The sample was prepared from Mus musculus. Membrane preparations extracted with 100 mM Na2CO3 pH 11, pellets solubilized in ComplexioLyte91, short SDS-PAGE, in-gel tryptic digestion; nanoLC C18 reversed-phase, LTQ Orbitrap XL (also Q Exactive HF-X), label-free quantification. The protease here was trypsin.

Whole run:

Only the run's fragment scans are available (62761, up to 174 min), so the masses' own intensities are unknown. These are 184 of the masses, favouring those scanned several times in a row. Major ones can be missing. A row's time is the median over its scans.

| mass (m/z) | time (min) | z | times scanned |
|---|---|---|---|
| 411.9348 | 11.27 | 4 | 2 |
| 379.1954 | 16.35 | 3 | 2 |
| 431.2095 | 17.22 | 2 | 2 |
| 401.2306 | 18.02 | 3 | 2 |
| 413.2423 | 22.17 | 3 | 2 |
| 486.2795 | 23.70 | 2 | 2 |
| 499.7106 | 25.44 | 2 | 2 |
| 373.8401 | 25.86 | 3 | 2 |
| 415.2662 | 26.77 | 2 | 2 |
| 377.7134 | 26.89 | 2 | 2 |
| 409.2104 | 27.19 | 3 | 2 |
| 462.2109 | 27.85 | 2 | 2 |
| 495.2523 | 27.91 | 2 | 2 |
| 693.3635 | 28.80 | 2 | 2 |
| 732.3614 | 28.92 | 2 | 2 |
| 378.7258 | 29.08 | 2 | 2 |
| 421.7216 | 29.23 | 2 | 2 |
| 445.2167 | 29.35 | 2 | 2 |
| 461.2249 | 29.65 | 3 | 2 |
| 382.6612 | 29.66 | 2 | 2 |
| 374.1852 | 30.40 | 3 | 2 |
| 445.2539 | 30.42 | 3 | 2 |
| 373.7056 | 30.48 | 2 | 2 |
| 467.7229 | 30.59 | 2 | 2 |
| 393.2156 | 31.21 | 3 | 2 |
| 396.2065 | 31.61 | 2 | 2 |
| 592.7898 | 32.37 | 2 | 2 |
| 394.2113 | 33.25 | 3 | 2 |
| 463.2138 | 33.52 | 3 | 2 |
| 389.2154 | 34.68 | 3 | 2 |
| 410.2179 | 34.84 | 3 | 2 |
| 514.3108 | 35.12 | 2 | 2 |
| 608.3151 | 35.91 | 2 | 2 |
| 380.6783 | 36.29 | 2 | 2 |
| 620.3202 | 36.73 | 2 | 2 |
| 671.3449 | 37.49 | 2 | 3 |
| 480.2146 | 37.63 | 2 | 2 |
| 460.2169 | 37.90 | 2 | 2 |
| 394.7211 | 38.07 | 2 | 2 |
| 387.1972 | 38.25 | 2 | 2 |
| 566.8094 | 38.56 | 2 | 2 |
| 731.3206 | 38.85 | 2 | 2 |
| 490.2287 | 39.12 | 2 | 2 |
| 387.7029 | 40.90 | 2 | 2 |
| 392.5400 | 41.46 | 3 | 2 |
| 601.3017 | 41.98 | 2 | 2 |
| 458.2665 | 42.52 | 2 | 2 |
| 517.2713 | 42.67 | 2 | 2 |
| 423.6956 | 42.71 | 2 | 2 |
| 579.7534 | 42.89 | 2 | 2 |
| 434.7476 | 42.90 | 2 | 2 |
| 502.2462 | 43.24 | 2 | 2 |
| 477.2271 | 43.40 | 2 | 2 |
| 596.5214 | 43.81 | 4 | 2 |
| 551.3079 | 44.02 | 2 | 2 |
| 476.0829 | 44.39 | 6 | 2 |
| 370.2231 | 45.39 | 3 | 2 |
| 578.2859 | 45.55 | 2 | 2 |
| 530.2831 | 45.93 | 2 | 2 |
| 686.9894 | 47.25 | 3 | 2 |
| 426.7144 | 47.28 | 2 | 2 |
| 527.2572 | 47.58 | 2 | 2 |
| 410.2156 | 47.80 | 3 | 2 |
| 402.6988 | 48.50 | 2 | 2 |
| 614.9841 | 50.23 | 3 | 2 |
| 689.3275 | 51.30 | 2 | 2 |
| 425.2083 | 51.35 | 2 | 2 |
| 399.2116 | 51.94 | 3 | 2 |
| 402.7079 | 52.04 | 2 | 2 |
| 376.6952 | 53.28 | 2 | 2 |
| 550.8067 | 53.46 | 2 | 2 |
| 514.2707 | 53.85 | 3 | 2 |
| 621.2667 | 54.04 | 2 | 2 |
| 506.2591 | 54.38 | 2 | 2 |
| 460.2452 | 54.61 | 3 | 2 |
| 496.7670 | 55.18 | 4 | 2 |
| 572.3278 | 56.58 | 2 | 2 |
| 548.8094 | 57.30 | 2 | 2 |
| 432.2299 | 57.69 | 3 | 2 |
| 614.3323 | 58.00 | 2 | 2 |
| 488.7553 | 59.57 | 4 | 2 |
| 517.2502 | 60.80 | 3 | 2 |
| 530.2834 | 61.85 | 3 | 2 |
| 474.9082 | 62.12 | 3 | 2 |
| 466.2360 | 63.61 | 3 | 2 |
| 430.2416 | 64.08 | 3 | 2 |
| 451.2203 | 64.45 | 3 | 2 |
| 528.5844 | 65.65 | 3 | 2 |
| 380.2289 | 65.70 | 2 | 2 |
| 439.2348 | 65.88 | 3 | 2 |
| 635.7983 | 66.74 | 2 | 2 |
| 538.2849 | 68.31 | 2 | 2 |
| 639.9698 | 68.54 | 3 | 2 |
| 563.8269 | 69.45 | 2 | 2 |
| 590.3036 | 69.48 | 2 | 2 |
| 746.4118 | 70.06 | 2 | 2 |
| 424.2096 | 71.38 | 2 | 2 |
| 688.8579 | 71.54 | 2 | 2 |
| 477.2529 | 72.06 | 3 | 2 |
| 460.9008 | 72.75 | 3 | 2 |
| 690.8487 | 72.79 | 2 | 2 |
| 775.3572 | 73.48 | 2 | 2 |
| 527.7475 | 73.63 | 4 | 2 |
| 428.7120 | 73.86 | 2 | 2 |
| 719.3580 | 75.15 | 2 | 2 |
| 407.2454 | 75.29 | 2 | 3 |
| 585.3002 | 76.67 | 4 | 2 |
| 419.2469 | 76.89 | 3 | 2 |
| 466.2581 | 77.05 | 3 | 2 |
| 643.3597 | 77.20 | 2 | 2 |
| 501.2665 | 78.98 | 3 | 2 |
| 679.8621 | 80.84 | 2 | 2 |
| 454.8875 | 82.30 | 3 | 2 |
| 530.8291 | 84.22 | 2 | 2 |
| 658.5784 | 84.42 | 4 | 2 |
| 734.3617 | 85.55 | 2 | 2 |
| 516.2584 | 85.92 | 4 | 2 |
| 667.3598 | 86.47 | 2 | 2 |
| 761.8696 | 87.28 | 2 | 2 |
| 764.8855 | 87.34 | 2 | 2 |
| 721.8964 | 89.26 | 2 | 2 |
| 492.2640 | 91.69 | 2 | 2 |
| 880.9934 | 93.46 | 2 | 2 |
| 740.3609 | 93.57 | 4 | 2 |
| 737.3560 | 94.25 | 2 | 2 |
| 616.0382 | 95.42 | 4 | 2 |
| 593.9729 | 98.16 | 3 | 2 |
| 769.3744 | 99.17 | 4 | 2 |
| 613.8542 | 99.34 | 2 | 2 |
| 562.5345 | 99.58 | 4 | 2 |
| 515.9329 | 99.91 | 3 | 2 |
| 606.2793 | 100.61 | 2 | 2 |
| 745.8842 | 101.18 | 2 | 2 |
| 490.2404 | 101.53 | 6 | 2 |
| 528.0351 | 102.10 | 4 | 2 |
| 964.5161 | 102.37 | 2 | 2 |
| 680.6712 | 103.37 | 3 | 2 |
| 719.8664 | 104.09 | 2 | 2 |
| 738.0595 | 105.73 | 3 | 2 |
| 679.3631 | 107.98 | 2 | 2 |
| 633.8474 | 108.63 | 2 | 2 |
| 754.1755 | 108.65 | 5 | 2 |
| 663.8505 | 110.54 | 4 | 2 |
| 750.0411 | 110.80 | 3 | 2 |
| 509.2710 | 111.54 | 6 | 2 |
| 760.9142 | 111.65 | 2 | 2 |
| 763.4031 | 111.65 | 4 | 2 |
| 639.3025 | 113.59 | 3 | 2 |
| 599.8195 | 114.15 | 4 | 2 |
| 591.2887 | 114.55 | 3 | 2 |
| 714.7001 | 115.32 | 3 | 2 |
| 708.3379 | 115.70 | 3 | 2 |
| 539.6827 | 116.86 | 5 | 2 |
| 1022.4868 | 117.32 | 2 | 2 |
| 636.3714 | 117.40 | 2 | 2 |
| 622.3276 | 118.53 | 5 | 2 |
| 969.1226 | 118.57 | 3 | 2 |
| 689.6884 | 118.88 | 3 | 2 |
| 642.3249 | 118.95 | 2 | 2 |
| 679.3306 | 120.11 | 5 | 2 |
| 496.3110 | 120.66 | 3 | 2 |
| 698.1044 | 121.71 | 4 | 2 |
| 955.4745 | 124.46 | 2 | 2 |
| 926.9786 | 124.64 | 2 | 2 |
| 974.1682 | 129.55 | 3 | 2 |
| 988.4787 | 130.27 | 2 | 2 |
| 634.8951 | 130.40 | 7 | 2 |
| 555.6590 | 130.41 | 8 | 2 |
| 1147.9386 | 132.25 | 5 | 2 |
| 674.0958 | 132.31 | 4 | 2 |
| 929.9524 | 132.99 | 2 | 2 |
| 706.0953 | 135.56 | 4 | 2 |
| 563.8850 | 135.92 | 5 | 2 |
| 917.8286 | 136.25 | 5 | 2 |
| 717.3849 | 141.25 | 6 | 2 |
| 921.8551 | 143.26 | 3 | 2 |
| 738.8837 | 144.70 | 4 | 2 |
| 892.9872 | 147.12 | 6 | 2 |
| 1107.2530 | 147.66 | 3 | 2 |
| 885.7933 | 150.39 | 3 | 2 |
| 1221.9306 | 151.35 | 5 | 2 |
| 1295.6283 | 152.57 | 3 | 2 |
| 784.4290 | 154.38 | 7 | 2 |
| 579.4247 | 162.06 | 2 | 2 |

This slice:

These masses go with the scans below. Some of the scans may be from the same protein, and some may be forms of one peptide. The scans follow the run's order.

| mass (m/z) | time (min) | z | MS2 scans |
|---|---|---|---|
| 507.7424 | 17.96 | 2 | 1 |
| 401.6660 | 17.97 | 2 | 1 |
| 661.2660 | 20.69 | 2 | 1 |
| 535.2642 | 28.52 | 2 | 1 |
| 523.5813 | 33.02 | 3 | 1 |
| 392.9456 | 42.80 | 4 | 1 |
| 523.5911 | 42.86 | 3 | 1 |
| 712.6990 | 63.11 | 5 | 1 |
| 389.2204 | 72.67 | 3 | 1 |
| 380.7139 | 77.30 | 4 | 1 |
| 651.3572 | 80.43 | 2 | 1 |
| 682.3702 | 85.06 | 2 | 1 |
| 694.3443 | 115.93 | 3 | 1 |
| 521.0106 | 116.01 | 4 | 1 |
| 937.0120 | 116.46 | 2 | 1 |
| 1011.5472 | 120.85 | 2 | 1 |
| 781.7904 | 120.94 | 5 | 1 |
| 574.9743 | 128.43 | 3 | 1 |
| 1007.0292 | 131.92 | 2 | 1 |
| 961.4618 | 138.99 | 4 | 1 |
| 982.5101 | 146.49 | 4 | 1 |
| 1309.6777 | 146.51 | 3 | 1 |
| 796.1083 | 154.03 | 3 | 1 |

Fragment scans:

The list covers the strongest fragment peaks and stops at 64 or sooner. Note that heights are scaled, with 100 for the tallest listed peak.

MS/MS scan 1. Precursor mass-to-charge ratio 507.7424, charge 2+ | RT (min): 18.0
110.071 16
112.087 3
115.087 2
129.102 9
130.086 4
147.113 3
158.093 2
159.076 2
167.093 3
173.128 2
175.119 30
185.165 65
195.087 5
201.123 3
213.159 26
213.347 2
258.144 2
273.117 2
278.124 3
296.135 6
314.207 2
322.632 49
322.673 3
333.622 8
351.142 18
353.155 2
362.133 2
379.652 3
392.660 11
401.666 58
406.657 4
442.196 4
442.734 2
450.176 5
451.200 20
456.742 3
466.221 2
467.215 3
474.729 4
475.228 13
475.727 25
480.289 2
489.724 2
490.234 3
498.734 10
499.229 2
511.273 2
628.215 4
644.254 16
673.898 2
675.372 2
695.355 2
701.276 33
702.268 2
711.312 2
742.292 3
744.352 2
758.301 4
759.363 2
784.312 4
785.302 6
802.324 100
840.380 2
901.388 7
Assignments:
y1: 175.119
y3: 450.176
y5: 644.254
y5²⁺: 322.632
y6: 701.276
y6²⁺: 351.142
y7: 802.324
y7²⁺: 401.666
y8: 901.388
y8²⁺: 451.200
b2: 213.159
b3: 314.207
y1-NH3: 158.093
y2-NH3: 273.117
y7-H2O: 784.312
y7-NH3: 785.302
y7-H2O²⁺: 392.660
y8-H2O²⁺: 442.196
a2: 185.165
prec-H2O²⁺: 498.734
prec-NH3²⁺: 499.229
int(TG): 159.076
int(GH-CO): 167.093
int(VT-CO): 173.128
int(GH): 195.087
int(VT): 201.123
int(VTG): 258.144
int(TGH-H2O): 278.124
int(TGH): 296.135
int(TGHG): 353.155
immonium H: 110.071
immonium R-NH3: 112.087
Suggested sequence: LVTGHGC(cam)DR [0.99]

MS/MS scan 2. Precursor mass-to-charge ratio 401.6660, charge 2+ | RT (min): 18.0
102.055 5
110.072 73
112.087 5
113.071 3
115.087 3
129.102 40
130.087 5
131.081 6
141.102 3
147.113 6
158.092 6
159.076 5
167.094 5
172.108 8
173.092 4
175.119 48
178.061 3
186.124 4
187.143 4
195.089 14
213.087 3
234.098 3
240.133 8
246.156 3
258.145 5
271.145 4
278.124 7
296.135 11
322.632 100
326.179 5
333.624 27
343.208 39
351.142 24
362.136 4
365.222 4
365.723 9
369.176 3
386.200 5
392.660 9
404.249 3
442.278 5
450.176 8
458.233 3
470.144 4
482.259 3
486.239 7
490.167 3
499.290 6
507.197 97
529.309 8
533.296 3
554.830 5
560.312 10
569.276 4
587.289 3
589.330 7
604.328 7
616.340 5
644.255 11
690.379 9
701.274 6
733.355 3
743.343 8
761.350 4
Against scan 1, this peptide measures about 212.15 Da lighter. Shared peaks include scan 1's y1, y3, y5, y5²⁺, y6 and y6²⁺.
Assignments:
y1: 175.119
y3: 450.176
y4: 507.197
y5: 644.255
y5²⁺: 322.632
y6: 701.274
y6²⁺: 351.142
b2: 159.076
b3: 296.135
y1-NH3: 158.092
y4-NH3: 490.167
b3-H2O: 278.124
a2: 131.081
prec-H2O²⁺: 392.660
int(GH-CO): 167.094
int(GH): 195.089
int(HGC(cam)D): 470.144
immonium H: 110.072
immonium R-NH3: 112.087
Suggested sequence: TGHGC(cam)DR [0.98]

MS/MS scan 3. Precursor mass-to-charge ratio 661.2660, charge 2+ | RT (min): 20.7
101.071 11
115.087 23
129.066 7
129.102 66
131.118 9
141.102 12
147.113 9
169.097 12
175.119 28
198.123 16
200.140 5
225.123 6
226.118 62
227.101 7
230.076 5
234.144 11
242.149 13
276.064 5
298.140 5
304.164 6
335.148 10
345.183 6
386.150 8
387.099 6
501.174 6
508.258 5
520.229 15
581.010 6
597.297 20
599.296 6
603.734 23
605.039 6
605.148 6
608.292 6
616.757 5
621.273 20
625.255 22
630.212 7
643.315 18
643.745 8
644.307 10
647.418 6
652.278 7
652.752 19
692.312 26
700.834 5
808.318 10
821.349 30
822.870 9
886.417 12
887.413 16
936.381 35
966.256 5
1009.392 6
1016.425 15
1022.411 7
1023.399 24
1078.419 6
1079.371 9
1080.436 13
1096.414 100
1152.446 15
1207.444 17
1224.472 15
Assignments:
y1: 175.119
y2: 335.148
y4: 520.229
y5: 621.273
y6: 692.312
y7: 821.349
y8: 936.381
y9: 1096.414
y10: 1224.472
b2: 226.118
b3: 386.150
b4: 501.174
b5: 630.212
y9-NH3: 1079.371
y10-NH3: 1207.444
y10-H2O²⁺: 603.734
a2: 198.123
prec-NH3²⁺: 652.752
int(C(cam)D): 276.064
immonium Q: 101.071
Suggested sequence: PQC(cam)DEATGQC(cam)R [0.99]

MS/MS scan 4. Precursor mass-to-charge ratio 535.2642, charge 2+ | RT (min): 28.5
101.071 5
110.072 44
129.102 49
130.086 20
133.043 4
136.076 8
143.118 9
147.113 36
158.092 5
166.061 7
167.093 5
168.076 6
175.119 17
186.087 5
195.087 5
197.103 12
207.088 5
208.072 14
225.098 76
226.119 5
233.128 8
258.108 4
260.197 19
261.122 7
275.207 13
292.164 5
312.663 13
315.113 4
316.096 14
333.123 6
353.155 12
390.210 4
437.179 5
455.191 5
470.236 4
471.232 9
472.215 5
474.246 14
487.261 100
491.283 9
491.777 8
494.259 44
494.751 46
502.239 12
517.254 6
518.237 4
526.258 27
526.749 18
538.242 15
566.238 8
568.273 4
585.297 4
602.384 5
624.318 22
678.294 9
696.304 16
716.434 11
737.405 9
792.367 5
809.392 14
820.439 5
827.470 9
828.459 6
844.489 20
Assignments:
y1: 175.119
y3: 390.210
y4: 487.261
y5: 624.318
y5²⁺: 312.663
y6: 737.405
y8²⁺: 471.232
b2: 186.087
b3: 333.123
y4-NH3: 470.236
y7-CH4SO: 820.439
b2-H2O: 168.076
b3-H2O: 315.113
b3-NH3: 316.096
b5-NH3: 566.238
a1: 101.071
a2: 158.092
prec-H2O²⁺: 526.258
prec-NH3²⁺: 526.749
immonium H: 110.072
Suggested sequence: QGM(ox)LHPNTR [0.99]

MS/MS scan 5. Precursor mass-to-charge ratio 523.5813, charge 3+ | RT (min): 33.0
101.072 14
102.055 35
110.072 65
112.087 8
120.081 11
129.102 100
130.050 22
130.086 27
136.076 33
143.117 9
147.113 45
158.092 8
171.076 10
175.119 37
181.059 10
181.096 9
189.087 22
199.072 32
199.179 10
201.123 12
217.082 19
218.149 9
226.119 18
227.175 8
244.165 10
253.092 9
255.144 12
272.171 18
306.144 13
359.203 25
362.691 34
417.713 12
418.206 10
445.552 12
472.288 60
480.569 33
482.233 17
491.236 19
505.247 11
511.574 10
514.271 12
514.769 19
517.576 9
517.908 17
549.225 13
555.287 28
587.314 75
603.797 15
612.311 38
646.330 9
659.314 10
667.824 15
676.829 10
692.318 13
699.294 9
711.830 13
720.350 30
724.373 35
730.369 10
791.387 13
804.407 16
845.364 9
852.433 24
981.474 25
Assignments:
y1: 175.119
y2: 272.171
y3: 359.203
y4: 472.288
y5: 587.314
y6: 724.373
y6²⁺: 362.691
y7: 852.433
y8: 981.474
y8²⁺: 491.236
y9²⁺: 555.287
y10²⁺: 612.311
y11²⁺: 676.829
y12²⁺: 720.350
y12³⁺: 480.569
b1: 130.050
b2: 217.082
b7: 845.364
b9²⁺: 549.225
y1-NH3: 158.092
y2-NH3: 255.144
y7-H2O²⁺: 417.713
y7-NH3²⁺: 418.206
y8-H2O²⁺: 482.233
y10-NH3²⁺: 603.797
y11-H2O²⁺: 667.824
y12-NH3²⁺: 711.830
b2-H2O: 199.072
b6-H2O: 699.294
a1: 102.055
a2: 189.087
prec-H2O³⁺: 517.576
prec-NH3³⁺: 517.908
int(LS): 201.123
int(HD): 253.092
immonium Q: 101.072
immonium H: 110.072
immonium R-NH3: 112.087
Suggested sequence: (ac)-SSENKEQHDLSPR [0.99]

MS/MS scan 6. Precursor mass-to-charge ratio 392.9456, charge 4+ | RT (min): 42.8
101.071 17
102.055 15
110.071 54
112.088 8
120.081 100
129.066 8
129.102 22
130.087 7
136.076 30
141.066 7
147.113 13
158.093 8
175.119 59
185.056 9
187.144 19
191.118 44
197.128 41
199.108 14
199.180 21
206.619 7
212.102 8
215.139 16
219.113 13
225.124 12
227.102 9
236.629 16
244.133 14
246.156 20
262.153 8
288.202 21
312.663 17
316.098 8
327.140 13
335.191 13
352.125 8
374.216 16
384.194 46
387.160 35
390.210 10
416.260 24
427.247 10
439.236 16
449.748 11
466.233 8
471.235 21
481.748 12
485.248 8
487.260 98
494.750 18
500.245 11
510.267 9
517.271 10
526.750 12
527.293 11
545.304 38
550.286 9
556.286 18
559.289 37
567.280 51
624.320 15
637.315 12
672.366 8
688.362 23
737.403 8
Against scan 4, this peptide measures about 499.24 Da heavier. Recurring here: that scan's y1, y3, y4, y5, y5²⁺, y6 and y8²⁺.
Assignments:
y1: 175.119
y3: 390.210
y4: 487.260
y4²⁺: 244.133
y5: 624.320
y5²⁺: 312.663
y6: 737.403
y8²⁺: 471.235
y12³⁺: 485.248
b3: 387.160
b4: 500.245
y1-NH3: 158.093
y8-CH4SO²⁺: 439.236
y9-NH3²⁺: 526.750
immonium Q: 101.071
immonium H: 110.071
immonium R-NH3: 112.088
Suggested sequence: DDRIQGM(ox)LHPNTR [0.99]

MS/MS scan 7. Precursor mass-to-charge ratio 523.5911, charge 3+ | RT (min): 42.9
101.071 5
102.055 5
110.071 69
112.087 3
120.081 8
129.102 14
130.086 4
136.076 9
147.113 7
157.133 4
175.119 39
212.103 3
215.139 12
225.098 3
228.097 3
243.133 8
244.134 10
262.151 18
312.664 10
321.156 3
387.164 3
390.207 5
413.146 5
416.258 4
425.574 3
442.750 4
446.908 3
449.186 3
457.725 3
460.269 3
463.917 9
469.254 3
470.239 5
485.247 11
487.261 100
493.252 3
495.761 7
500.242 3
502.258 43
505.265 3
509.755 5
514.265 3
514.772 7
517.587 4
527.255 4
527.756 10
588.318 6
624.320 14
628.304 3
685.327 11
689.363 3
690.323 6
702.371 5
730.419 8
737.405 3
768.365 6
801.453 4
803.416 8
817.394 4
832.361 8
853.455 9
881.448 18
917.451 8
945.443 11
The same neutral mass as scan 6, at another charge and at about the same time. The peaks in common include scan 6's y1, y3, y4, y4²⁺, y5, y5²⁺, y6 and y12³⁺.
Assignments:
y1: 175.119
y3: 390.207
y4: 487.261
y4²⁺: 244.134
y5: 624.320
y5²⁺: 312.664
y6: 737.405
y11³⁺: 446.908
y12³⁺: 485.247
b3: 387.164
b4: 500.242
b5: 628.304
b6: 685.327
b7: 832.361
b8: 945.443
y4-H2O: 469.254
y4-NH3: 470.239
b7-CH4SO: 768.365
b8-CH4SO: 881.448
a8: 917.451
prec-CH4SO³⁺: 502.258
prec-H2O³⁺: 517.587
int(PN): 212.103
immonium Q: 101.071
immonium H: 110.071
immonium R-NH3: 112.087
Suggested sequence: DDRIQGM(ox)LHPNTR [0.99]

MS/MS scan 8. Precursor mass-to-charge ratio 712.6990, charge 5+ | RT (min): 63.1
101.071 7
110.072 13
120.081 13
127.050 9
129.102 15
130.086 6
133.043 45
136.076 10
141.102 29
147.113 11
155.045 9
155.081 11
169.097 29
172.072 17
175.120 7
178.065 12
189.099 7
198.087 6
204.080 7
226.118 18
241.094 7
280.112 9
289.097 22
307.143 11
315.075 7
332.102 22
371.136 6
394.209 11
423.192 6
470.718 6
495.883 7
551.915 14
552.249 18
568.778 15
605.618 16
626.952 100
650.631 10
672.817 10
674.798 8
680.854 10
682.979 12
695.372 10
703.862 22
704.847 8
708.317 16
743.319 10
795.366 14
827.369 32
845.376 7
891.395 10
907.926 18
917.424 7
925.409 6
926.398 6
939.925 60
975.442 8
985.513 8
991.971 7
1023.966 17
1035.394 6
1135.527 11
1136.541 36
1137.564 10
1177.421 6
Assignments:
y1: 147.113
y2: 307.143
y6: 708.317
y7: 845.376
y7²⁺: 423.192
y12²⁺: 674.798
y13²⁺: 743.319
y13³⁺: 495.883
y15²⁺: 827.369
y15³⁺: 551.915
y17²⁺: 891.395
y18²⁺: 939.925
y18³⁺: 626.952
y19²⁺: 975.442
y19³⁺: 650.631
y20²⁺: 1023.966
y20³⁺: 682.979
b2: 172.072
b3: 332.102
y1-H2O: 129.102
y1-NH3: 130.086
y15-CH4SO²⁺: 795.366
y18-CH4SO²⁺: 907.926
y20-CH4SO²⁺: 991.971
b2-NH3: 155.045
b3-NH3: 315.075
int(AP-CO): 141.102
int(PG): 155.081
int(AP): 169.097
int(APG): 226.118
int(QC(cam)): 289.097
int(PAPGA): 394.209
immonium Q: 101.071
immonium H: 110.072
immonium F: 120.081
immonium C(cam): 133.043
immonium Y: 136.076
y15³⁺+i: 552.249
Suggested sequence: GNC(cam)FC(cam)YGHASQC(cam)APAPGAPAHAEGM(ox)VHGAC(cam)IC(cam)K [0.90]

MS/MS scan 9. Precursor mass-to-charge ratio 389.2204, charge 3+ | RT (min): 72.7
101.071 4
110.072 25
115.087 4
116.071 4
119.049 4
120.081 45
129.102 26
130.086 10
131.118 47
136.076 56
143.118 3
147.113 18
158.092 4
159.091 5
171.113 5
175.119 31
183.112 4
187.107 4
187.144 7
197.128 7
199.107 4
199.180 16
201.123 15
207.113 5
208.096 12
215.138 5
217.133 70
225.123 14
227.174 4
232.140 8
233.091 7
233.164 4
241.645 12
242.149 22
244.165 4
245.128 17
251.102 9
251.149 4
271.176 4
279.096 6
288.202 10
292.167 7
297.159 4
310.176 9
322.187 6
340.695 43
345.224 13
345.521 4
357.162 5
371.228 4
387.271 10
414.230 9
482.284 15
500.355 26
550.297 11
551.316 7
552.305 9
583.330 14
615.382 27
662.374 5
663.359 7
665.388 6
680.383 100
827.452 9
Assignments:
y1: 175.119
y2: 232.140
y3: 345.224
y4: 482.284
y4²⁺: 241.645
y5²⁺: 292.167
y6: 680.383
y6²⁺: 340.695
y7: 827.452
y7²⁺: 414.230
b2: 242.149
b5: 583.330
y1-NH3: 158.092
y6-H2O: 662.374
y6-NH3: 663.359
b2-NH3: 225.123
int(IG-CO): 143.118
int(IG): 171.113
int(PT): 199.107
int(PF-CO): 217.133
int(PF): 245.128
int(HI): 251.149
immonium Q: 101.071
immonium H: 110.072
immonium F: 120.081
Suggested sequence: LQPFPTHIGR [0.99]

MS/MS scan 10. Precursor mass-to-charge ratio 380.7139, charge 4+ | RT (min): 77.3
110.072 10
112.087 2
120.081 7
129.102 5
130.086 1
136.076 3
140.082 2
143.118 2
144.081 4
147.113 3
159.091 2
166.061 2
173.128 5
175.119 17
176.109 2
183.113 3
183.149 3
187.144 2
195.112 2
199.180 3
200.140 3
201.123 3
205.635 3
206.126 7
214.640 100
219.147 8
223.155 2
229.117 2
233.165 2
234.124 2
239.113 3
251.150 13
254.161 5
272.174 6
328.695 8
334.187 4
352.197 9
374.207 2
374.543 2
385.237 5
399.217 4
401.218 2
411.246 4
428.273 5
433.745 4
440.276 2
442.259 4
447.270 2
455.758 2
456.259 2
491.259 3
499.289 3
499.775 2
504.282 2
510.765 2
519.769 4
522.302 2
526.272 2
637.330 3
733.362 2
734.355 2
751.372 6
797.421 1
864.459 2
Assignments:
y1: 175.119
y3: 428.273
y3²⁺: 214.640
y5²⁺: 328.695
y6²⁺: 385.237
y7²⁺: 442.259
y8²⁺: 499.775
b2: 251.150
b3: 352.197
b5: 522.302
b6: 637.330
b7: 751.372
b8: 864.459
y3-NH3: 411.246
y3-NH3²⁺: 206.126
y4-NH3: 526.272
y7-NH3²⁺: 433.745
y8-NH3²⁺: 491.259
y9-NH3²⁺: 519.769
b3-H2O: 334.187
b4-H2O: 447.270
b7-H2O: 733.362
a2: 223.155
int(LD-CO): 201.123
int(LD): 229.117
int(HT): 239.113
int(PR): 254.161
immonium H: 110.072
immonium R-NH3: 112.087
Suggested sequence: LHTLGDNLLDPRR [0.99]

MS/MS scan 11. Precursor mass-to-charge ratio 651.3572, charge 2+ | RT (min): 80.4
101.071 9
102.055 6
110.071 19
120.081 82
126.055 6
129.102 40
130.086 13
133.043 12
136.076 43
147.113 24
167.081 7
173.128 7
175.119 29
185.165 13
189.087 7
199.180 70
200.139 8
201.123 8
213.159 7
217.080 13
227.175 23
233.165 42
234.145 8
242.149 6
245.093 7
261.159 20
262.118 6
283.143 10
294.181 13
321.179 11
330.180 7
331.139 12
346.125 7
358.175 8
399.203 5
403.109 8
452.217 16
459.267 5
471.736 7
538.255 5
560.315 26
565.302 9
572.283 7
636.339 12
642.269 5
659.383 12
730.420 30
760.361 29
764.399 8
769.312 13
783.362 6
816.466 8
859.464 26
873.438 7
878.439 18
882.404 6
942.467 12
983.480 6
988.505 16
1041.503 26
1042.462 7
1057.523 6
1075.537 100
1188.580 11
Assignments:
y1: 175.119
y4: 459.267
y5: 560.315
y6: 659.383
y7: 730.420
y8: 859.464
y9: 988.505
y10: 1075.537
b2: 227.175
y10-H2O: 1057.523
a2: 199.180
int(SEE): 346.125
immonium E: 102.055
Suggested sequence: LISEEAVTNGLR [0.99]
Another precursor seems to contribute: IFYNQAIMSSK, charge 2, m/z 651.33; its peaks: y1 147.113, y2 234.145, b2 261.159, y3 321.179, y4 452.217, y5 565.302, y6 636.339, y7 764.399, y8 878.439, y9 1041.503

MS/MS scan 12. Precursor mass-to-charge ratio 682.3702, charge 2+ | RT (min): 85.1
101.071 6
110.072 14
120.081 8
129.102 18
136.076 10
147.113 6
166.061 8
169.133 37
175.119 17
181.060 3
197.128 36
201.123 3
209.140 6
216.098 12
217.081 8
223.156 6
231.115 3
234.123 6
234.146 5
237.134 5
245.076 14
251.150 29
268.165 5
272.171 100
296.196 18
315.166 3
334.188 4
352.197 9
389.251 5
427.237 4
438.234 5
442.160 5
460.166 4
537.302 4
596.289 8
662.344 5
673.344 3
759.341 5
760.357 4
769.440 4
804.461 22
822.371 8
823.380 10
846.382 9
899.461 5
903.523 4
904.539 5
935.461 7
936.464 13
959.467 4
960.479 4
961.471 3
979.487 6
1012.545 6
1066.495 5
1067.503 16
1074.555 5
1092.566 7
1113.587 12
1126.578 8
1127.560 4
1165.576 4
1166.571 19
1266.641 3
Relative to scan 10, this peptide measures about 156.10 Da lighter. Shared peaks include scan 10's b2, b3 and y1. Moved by the same mass: scan 10's y3 to 272.171 (y2 here).
Assignments:
y1: 175.119
y2: 272.171
y8: 899.461
y9: 1012.545
y10: 1113.587
b2: 251.150
b3: 352.197
b10: 1092.566
b3-H2O: 334.188
b10-H2O: 1074.555
a2: 223.156
immonium H: 110.072
Suggested sequence: LHTLGDNLLDPR [0.90]

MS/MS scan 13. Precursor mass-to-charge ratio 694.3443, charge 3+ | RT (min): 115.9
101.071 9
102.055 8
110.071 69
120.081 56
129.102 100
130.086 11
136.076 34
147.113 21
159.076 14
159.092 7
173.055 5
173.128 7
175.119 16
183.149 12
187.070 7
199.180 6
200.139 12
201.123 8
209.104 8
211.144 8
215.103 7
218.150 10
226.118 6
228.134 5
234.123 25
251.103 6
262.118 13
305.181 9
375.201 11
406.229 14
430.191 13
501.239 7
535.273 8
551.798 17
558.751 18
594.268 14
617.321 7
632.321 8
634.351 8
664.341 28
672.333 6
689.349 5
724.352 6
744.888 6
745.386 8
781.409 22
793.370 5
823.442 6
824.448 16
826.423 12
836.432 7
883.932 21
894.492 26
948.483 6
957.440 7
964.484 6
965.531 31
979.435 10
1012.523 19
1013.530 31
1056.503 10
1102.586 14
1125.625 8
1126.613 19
Assignments:
y1: 147.113
y2: 218.150
y3: 305.181
y4: 406.229
y5: 535.273
y7: 781.409
y8: 894.492
y9: 965.531
y10: 1102.586
y10²⁺: 551.798
y14²⁺: 744.888
y15²⁺: 826.423
y16²⁺: 883.932
y17³⁺: 632.321
b2: 187.070
b4: 430.191
b9: 979.435
b10²⁺: 558.751
b11²⁺: 594.268
b13²⁺: 724.352
y1-H2O: 129.102
y1-NH3: 130.086
y2-H2O: 200.139
y2-NH3: 201.123
a2: 159.076
int(HA): 209.104
immonium E: 102.055
immonium H: 110.071
immonium F: 120.081
immonium Y: 136.076
y14²⁺+i: 745.386
Suggested sequence: DAKDYADSIHAIFVETSAK [0.99]

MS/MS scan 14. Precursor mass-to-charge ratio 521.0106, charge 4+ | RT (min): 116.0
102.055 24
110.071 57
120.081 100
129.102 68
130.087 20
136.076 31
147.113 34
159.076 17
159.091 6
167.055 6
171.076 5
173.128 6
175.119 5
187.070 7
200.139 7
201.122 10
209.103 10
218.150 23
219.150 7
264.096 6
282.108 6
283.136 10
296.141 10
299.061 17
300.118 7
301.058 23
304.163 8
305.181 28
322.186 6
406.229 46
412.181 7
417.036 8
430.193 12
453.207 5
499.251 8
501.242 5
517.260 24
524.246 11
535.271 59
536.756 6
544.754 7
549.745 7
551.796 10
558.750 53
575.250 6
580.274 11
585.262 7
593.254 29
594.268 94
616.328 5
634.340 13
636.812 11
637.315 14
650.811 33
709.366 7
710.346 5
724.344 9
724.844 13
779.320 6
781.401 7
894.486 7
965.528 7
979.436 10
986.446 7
The same neutral mass as scan 13, at another charge and at about the same time. Shared peaks include scan 13's y2, y3, y4, y5, y7, y8, y9 and y10²⁺.
Assignments:
y1: 147.113
y2: 218.150
y3: 305.181
y4: 406.229
y5: 535.271
y6: 634.340
y7: 781.401
y8: 894.486
y9: 965.528
y10²⁺: 551.796
y13²⁺: 709.366
b2: 187.070
b4: 430.193
b5: 593.254
b7: 779.320
b9: 979.436
b10²⁺: 558.750
b11²⁺: 594.268
b12²⁺: 650.811
b13²⁺: 724.344
y1-H2O: 129.102
y1-NH3: 130.087
y2-H2O: 200.139
y2-NH3: 201.122
y5-H2O: 517.260
y6-H2O: 616.328
b4-H2O: 412.181
b5-H2O: 575.250
b10-H2O²⁺: 549.745
b11-H2O²⁺: 585.262
a2: 159.076
int(HA): 209.103
int(IHA): 322.186
int(DSIH): 453.207
immonium E: 102.055
immonium H: 110.071
immonium F: 120.081
immonium Y: 136.076
b13²⁺+i: 724.844
Suggested sequence: DAKDYADSIHAIFVETSAK [0.99]

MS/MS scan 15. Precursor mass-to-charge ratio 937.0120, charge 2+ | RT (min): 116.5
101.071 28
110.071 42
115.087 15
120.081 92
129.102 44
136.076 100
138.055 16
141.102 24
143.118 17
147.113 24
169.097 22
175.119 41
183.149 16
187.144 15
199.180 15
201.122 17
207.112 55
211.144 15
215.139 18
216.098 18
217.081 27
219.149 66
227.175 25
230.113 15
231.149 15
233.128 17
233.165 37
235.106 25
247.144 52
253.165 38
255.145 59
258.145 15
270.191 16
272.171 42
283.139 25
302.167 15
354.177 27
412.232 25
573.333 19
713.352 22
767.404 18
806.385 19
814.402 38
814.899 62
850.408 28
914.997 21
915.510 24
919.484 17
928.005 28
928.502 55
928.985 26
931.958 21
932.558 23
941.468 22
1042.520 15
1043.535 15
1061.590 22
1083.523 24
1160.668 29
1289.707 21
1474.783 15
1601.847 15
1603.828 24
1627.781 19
Assignments:
y1: 175.119
y2: 272.171
y5: 573.333
y8: 932.558
y9: 1061.590
y10: 1160.668
y11: 1289.707
y13: 1474.783
y14: 1603.828
b2: 270.191
b6: 713.352
b8: 941.468
b14: 1601.847
y2-NH3: 255.145
b2-NH3: 253.165
prec-H2O²⁺: 928.005
prec-NH3²⁺: 928.502
int(TSL): 302.167
immonium Q: 101.071
immonium F: 120.081
Suggested sequence: LREGQEVEFLVTSLPR [0.99]

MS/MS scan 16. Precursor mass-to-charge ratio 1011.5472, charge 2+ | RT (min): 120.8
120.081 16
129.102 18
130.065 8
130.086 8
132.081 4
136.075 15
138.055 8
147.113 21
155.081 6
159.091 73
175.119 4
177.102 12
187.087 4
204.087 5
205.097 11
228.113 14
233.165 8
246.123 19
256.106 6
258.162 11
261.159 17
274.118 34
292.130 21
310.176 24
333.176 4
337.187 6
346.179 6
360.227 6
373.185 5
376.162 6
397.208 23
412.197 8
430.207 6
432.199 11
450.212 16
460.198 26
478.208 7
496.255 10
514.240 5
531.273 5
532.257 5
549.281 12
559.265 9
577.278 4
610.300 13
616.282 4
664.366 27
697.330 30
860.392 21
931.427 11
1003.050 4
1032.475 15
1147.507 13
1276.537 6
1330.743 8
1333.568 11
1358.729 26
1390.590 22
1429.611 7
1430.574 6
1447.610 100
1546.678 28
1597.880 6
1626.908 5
Assignments:
y1: 147.113
y2: 310.176
y3: 397.208
y6: 664.366
b2: 261.159
b3: 360.227
b11: 1358.729
y1-H2O: 129.102
y1-NH3: 130.086
a2: 233.165
immonium F: 120.081
immonium Y: 136.075
Suggested sequence: FLVFPRPVC(cam)LEPGISYK [0.90]
Another precursor seems to contribute: GFSWVGGGEDTAYSNWYK, charge 2, m/z 1012.44; its peaks: b2 205.097, b3 292.130, b4 478.208, y3 496.255, b5 577.278, y4 610.300, y5 697.330, y6 860.392, y7 931.427, y8 1032.475, y9 1147.507, y11 1333.568, y12 1390.590, y13 1447.610, y14 1546.678

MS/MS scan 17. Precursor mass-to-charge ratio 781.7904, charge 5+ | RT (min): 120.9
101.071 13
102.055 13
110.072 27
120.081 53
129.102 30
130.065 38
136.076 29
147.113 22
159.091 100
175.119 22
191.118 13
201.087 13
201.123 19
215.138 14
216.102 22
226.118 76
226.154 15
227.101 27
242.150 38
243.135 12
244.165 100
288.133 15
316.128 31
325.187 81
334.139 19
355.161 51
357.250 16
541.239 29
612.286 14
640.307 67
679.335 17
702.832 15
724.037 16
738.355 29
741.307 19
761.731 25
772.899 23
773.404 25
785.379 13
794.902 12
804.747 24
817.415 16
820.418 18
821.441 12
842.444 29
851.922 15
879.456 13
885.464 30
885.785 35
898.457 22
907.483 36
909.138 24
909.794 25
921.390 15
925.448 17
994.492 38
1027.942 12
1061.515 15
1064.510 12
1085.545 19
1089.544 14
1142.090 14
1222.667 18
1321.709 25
Assignments:
y1: 147.113
y2: 244.165
y3: 357.250
y8: 907.483
y16²⁺: 820.418
y17²⁺: 898.457
y20²⁺: 1085.545
y20³⁺: 724.037
y21²⁺: 1142.090
y21³⁺: 761.731
y22³⁺: 804.747
y23³⁺: 842.444
y24³⁺: 885.464
y25³⁺: 909.138
b2: 316.128
b4: 541.239
b5: 640.307
y1-H2O: 129.102
y2-H2O: 226.154
a2: 288.133
int(PQV): 325.187
int(EPQ): 355.161
int(PQVPEQ): 679.335
immonium Q: 101.071
immonium E: 102.055
immonium H: 110.072
immonium W: 159.091
Suggested sequence: WEPQVPEQWAELELM(ox)VQRPGPVSAHSPC(cam)GHVLPK [0.90]

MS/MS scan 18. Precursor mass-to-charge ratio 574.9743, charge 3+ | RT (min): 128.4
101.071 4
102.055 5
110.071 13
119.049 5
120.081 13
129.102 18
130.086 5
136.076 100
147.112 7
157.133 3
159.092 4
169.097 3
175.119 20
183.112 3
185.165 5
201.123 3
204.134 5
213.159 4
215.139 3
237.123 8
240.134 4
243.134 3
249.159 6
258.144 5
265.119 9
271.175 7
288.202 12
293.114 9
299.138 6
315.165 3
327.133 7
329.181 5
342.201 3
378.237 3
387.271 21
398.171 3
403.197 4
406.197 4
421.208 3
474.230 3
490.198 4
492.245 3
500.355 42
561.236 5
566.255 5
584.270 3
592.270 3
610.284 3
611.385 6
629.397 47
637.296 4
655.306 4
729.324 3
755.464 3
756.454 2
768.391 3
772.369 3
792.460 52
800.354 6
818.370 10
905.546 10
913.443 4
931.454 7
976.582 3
Assignments:
y1: 175.119
y2: 288.202
y3: 387.271
y4: 500.355
y5: 629.397
y6: 792.460
y7: 905.546
y8: 976.582
b2: 258.144
b3: 421.208
b4: 584.270
b6: 818.370
b7: 931.454
y2-NH3: 271.175
y5-H2O: 611.385
b2-H2O: 240.134
b3-H2O: 403.197
b4-H2O: 566.255
b5-H2O: 729.324
b6-H2O: 800.354
b7-H2O: 913.443
a1: 102.055
int(LV-CO): 185.165
int(LV): 213.159
int(EL-CO): 215.139
int(EL): 243.134
int(YE-CO): 265.119
int(YE): 293.114
int(YY-CO): 299.138
int(YY): 327.133
int(ELV): 342.201
int(YYA): 398.171
int(LYE): 406.197
int(YYY): 490.198
int(YYYA): 561.236
immonium Y: 136.076
Suggested sequence: EKYYYALYELVIR [0.99]

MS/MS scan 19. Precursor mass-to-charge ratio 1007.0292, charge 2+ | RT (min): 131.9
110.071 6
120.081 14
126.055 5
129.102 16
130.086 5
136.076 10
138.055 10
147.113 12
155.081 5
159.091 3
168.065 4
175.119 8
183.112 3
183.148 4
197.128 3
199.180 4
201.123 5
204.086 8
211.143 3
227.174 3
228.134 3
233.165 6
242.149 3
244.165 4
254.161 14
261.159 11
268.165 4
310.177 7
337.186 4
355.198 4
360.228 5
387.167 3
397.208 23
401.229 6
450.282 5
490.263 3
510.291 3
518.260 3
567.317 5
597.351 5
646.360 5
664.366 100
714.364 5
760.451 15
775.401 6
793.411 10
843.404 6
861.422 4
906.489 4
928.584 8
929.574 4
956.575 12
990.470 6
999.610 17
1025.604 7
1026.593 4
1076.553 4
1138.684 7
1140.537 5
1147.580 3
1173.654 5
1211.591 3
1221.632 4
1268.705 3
Against scan 16, this peptide measures about 9.04 Da lighter. Recurring here: scan 16's b2, b3, y1, y2, y3 and y6.
Assignments:
y1: 147.113
y2: 310.177
y3: 397.208
y4: 510.291
y5: 567.317
y6: 664.366
y7: 793.411
y8: 906.489
b2: 261.159
b3: 360.228
b6: 760.451
b8: 956.575
y1-H2O: 129.102
y1-NH3: 130.086
y6-H2O: 646.360
y7-H2O: 775.401
a2: 233.165
int(PG): 155.081
int(IS-H2O): 183.112
int(PV): 197.128
int(IS): 201.123
int(PR): 254.161
int(PGI): 268.165
int(PGIS): 355.198
int(FPR): 401.229
int(PRPV): 450.282
int(PGISY): 518.260
int(PRPVC(triox)L): 714.364
immonium F: 120.081
immonium Y: 136.076
Suggested sequence: FLVFPRPVC(triox)LEPGISYK [0.90]

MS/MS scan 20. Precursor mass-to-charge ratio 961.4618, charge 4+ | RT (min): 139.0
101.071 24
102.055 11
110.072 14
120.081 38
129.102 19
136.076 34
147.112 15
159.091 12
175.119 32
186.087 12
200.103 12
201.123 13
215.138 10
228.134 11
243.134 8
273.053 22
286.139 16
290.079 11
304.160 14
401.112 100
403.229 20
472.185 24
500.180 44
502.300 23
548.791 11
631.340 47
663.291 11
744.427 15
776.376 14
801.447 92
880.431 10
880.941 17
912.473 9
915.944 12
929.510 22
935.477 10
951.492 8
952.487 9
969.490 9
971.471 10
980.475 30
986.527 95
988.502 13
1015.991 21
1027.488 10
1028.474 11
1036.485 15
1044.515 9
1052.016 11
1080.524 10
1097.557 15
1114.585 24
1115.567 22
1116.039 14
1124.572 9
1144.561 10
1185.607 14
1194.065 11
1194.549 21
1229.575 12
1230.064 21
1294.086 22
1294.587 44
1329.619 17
Assignments:
y1: 175.119
y2: 304.160
y3: 403.229
y4: 502.300
y5: 631.340
y6: 744.427
y7: 801.447
y8: 929.510
y9: 986.527
y10: 1114.585
y11: 1185.607
b2: 273.053
b3: 401.112
b4: 500.180
b17²⁺: 1036.485
b19²⁺: 1194.065
b20²⁺: 1229.575
b21²⁺: 1294.086
b22²⁺: 1329.619
y8-NH3: 912.473
y9-NH3: 969.490
y10-NH3: 1097.557
y10-H2O²⁺: 548.791
b17-H2O²⁺: 1027.488
a4: 472.185
int(QG): 186.087
int(AQ): 200.103
int(LT): 215.138
int(QV): 228.134
int(LE): 243.134
immonium Q: 101.071
immonium E: 102.055
immonium H: 110.072
immonium F: 120.081
immonium Y: 136.076
immonium W: 159.091
b21²⁺+i: 1294.587
Suggested sequence: C(pyrocam)EQVQPGYFRPFLDHLTWEAEAAQGQGLEVVER [0.75] or something unlisted [0.25]

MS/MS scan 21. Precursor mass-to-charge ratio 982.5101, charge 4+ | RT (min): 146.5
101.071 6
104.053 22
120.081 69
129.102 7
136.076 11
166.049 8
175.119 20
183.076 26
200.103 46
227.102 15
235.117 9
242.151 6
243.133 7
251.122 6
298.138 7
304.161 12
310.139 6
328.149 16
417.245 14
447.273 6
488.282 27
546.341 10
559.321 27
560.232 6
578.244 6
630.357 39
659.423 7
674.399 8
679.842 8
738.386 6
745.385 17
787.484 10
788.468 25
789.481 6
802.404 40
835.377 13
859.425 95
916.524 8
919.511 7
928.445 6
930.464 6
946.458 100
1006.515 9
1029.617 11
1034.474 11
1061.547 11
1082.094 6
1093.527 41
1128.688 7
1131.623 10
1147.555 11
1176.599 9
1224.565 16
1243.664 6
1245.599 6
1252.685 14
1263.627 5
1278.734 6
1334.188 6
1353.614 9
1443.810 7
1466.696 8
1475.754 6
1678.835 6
Assignments:
y1: 175.119
y2: 304.161
y3: 417.245
y4: 488.282
y5: 559.321
y6: 630.357
y7: 745.385
y8: 802.404
y9: 859.425
y10: 946.458
y11: 1093.527
y12: 1224.565
y13: 1353.614
y14: 1466.696
y16: 1678.835
y19²⁺: 1006.515
y25²⁺: 1334.188
b2: 200.103
b10: 1034.474
b11: 1147.555
y10-H2O: 928.445
y20-H2O²⁺: 1061.547
b2-NH3: 183.076
int(PE): 227.102
int(PH): 235.117
int(LQ): 242.151
int(LE): 243.133
int(PET-H2O): 310.139
int(PET): 328.149
int(PHVL): 447.273
int(PHVLV): 546.341
int(PETSY): 578.244
int(PHVLVL): 659.423
immonium Q: 101.071
immonium M: 104.053
immonium F: 120.081
immonium Y: 136.076
Suggested sequence: AQPETSYSGLLIDSLVLQPHVLVLEMFSGGDAAALER [0.99]

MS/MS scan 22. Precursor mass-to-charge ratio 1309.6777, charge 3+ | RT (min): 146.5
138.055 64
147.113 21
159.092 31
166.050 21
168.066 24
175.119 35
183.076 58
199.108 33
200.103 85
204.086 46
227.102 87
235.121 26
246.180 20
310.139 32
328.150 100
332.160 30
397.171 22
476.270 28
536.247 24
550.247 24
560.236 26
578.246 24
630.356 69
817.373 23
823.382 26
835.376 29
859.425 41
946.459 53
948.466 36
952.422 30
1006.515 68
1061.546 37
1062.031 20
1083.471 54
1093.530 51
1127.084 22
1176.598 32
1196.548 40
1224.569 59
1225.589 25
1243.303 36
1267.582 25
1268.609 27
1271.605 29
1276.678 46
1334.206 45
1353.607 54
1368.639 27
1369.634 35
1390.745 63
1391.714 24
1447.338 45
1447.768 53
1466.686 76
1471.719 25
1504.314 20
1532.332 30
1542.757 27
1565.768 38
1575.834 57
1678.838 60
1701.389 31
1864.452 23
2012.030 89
The same neutral mass as scan 21, at another charge and at about the same time. Recurring here: that scan's y10, y11, y12, y13, y14, y16, y19²⁺ and y25²⁺.
Assignments:
y1: 175.119
y6: 630.356
y9: 859.425
y10: 946.459
y11: 1093.530
y12: 1224.569
y13: 1353.607
y14: 1466.686
y15: 1565.768
y16: 1678.838
y19: 2012.030
y19²⁺: 1006.515
y21²⁺: 1127.084
y24²⁺: 1276.678
y25²⁺: 1334.206
y26²⁺: 1390.745
y29²⁺: 1532.332
y30²⁺: 1575.834
y35²⁺: 1864.452
y35³⁺: 1243.303
b2: 200.103
y20-H2O²⁺: 1061.546
y20-NH3²⁺: 1062.031
b2-NH3: 183.076
int(PE-CO): 199.108
int(PE): 227.102
int(PH): 235.121
int(PET-H2O): 310.139
int(PET): 328.150
int(PETSY): 578.246
Suggested sequence: AQPETSYSGLLIDSLVLQPHVLVLEMFSGGDAAALER [0.99]
Another precursor seems to contribute: WVQTLSDQVQEELQSSQVTQELTALMEDTMTEVK, charge 3, m/z 1308.96; its peaks: y1 147.113, y2 246.180, y4 476.270, y7 823.382, y8 952.422, y9 1083.471, y10 1196.548, y11 1267.582, y12 1368.639

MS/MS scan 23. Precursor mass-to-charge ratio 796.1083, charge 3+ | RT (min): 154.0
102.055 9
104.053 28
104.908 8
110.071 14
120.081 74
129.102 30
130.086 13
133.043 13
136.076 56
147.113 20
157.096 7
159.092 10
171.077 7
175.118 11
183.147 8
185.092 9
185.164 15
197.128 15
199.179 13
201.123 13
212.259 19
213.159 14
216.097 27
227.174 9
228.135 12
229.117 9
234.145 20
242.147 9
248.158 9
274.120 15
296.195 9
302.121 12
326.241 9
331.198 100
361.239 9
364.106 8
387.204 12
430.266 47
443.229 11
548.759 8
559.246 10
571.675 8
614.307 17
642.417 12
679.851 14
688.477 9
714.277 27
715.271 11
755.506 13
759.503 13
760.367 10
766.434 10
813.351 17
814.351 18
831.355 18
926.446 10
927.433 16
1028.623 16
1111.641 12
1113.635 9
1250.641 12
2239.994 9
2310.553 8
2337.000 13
Assignments:
y1: 147.113
y2: 234.145
y3: 331.198
y4: 430.266
y6: 642.417
y7: 755.506
y9: 1028.623
b2: 216.097
b4: 443.229
y1-H2O: 129.102
y1-NH3: 130.086
y3-H2O²⁺: 157.096
b7-H2O: 813.351
b8-H2O: 926.446
b8-NH3: 927.433
int(LLV): 326.241
int(LLC(cam)): 387.204
immonium C(cam): 133.043
Suggested sequence: NTNIC(cam)DLITSLLC(cam)LLVLVPSK [0.99]

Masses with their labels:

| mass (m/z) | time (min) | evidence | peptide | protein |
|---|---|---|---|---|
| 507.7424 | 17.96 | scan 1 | LVTGHGC(cam)DR | Lamb2 |
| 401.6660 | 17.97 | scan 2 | TGHGC(cam)DR | Lamb2 |
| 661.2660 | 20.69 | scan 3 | PQC(cam)DEATGQC(cam)R | Lamb2 |
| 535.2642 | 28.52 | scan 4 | QGM(ox)LHPNTR | Lamb2 |
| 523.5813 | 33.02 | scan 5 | (ac)-SSENKEQHDLSPR | Slc26a2 |
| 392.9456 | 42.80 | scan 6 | DDRIQGM(ox)LHPNTR | Lamb2 |
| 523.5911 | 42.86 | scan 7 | DDRIQGM(ox)LHPNTR | Lamb2 |
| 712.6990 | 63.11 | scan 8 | GNC(cam)FC(cam)YGHASQC(cam)APAPGAPAHAEGM(ox)VHGAC(cam)IC(cam)K | Lamb2 |
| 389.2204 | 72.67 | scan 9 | LQPFPTHIGR | Git2 |
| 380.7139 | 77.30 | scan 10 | LHTLGDNLLDPRR | Lamb2 |
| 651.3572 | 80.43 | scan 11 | LISEEAVTNGLR | Vangl1 |
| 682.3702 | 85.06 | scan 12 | LHTLGDNLLDPR | Lamb2 |
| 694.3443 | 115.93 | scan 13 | DAKDYADSIHAIFVETSAK | Rab22a |
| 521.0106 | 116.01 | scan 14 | DAKDYADSIHAIFVETSAK | Rab22a |
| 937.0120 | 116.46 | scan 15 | LREGQEVEFLVTSLPR | Lamb2 |
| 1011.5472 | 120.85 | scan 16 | FLVFPRPVC(cam)LEPGISYK | Lamb2 |
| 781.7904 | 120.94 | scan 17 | WEPQVPEQWAELELM(ox)VQRPGPVSAHSPC(cam)GHVLPK | Lamb2 |
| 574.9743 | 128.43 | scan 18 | EKYYYALYELVIR | Lamb2 |
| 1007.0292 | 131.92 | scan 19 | FLVFPRPVC(triox)LEPGISYK | Lamb2 |
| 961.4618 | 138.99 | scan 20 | C(pyrocam)EQVQPGYFRPFLDHLTWEAEAAQGQGLEVVER (uncertain) | Lamb2, if the peptide is right |
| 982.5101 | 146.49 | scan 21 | AQPETSYSGLLIDSLVLQPHVLVLEMFSGGDAAALER | Lamb2 |
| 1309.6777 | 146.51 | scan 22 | AQPETSYSGLLIDSLVLQPHVLVLEMFSGGDAAALER | Lamb2 |
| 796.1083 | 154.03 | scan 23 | NTNIC(cam)DLITSLLC(cam)LLVLVPSK | Slc26a2 |

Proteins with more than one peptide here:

- Scans 1, 2, 3, 4, 6, 7, 8, 10, 12, 15, 16, 17, 18, 19, 21 and 22: 13 peptides of Laminin subunit beta-2 (Lamb2, Q61292). These scans cover residues 255-267, 271-316, 499-507, 535-545, 605-620, 630-693 and 705-741 of its 1799 residues. Scan 20 may belong here too.
- Scans 5 and 23: 2 peptides of Sulfate transporter (Slc26a2, Q62273). These scans cover residues 2-14 and 299-319 of its 739 residues.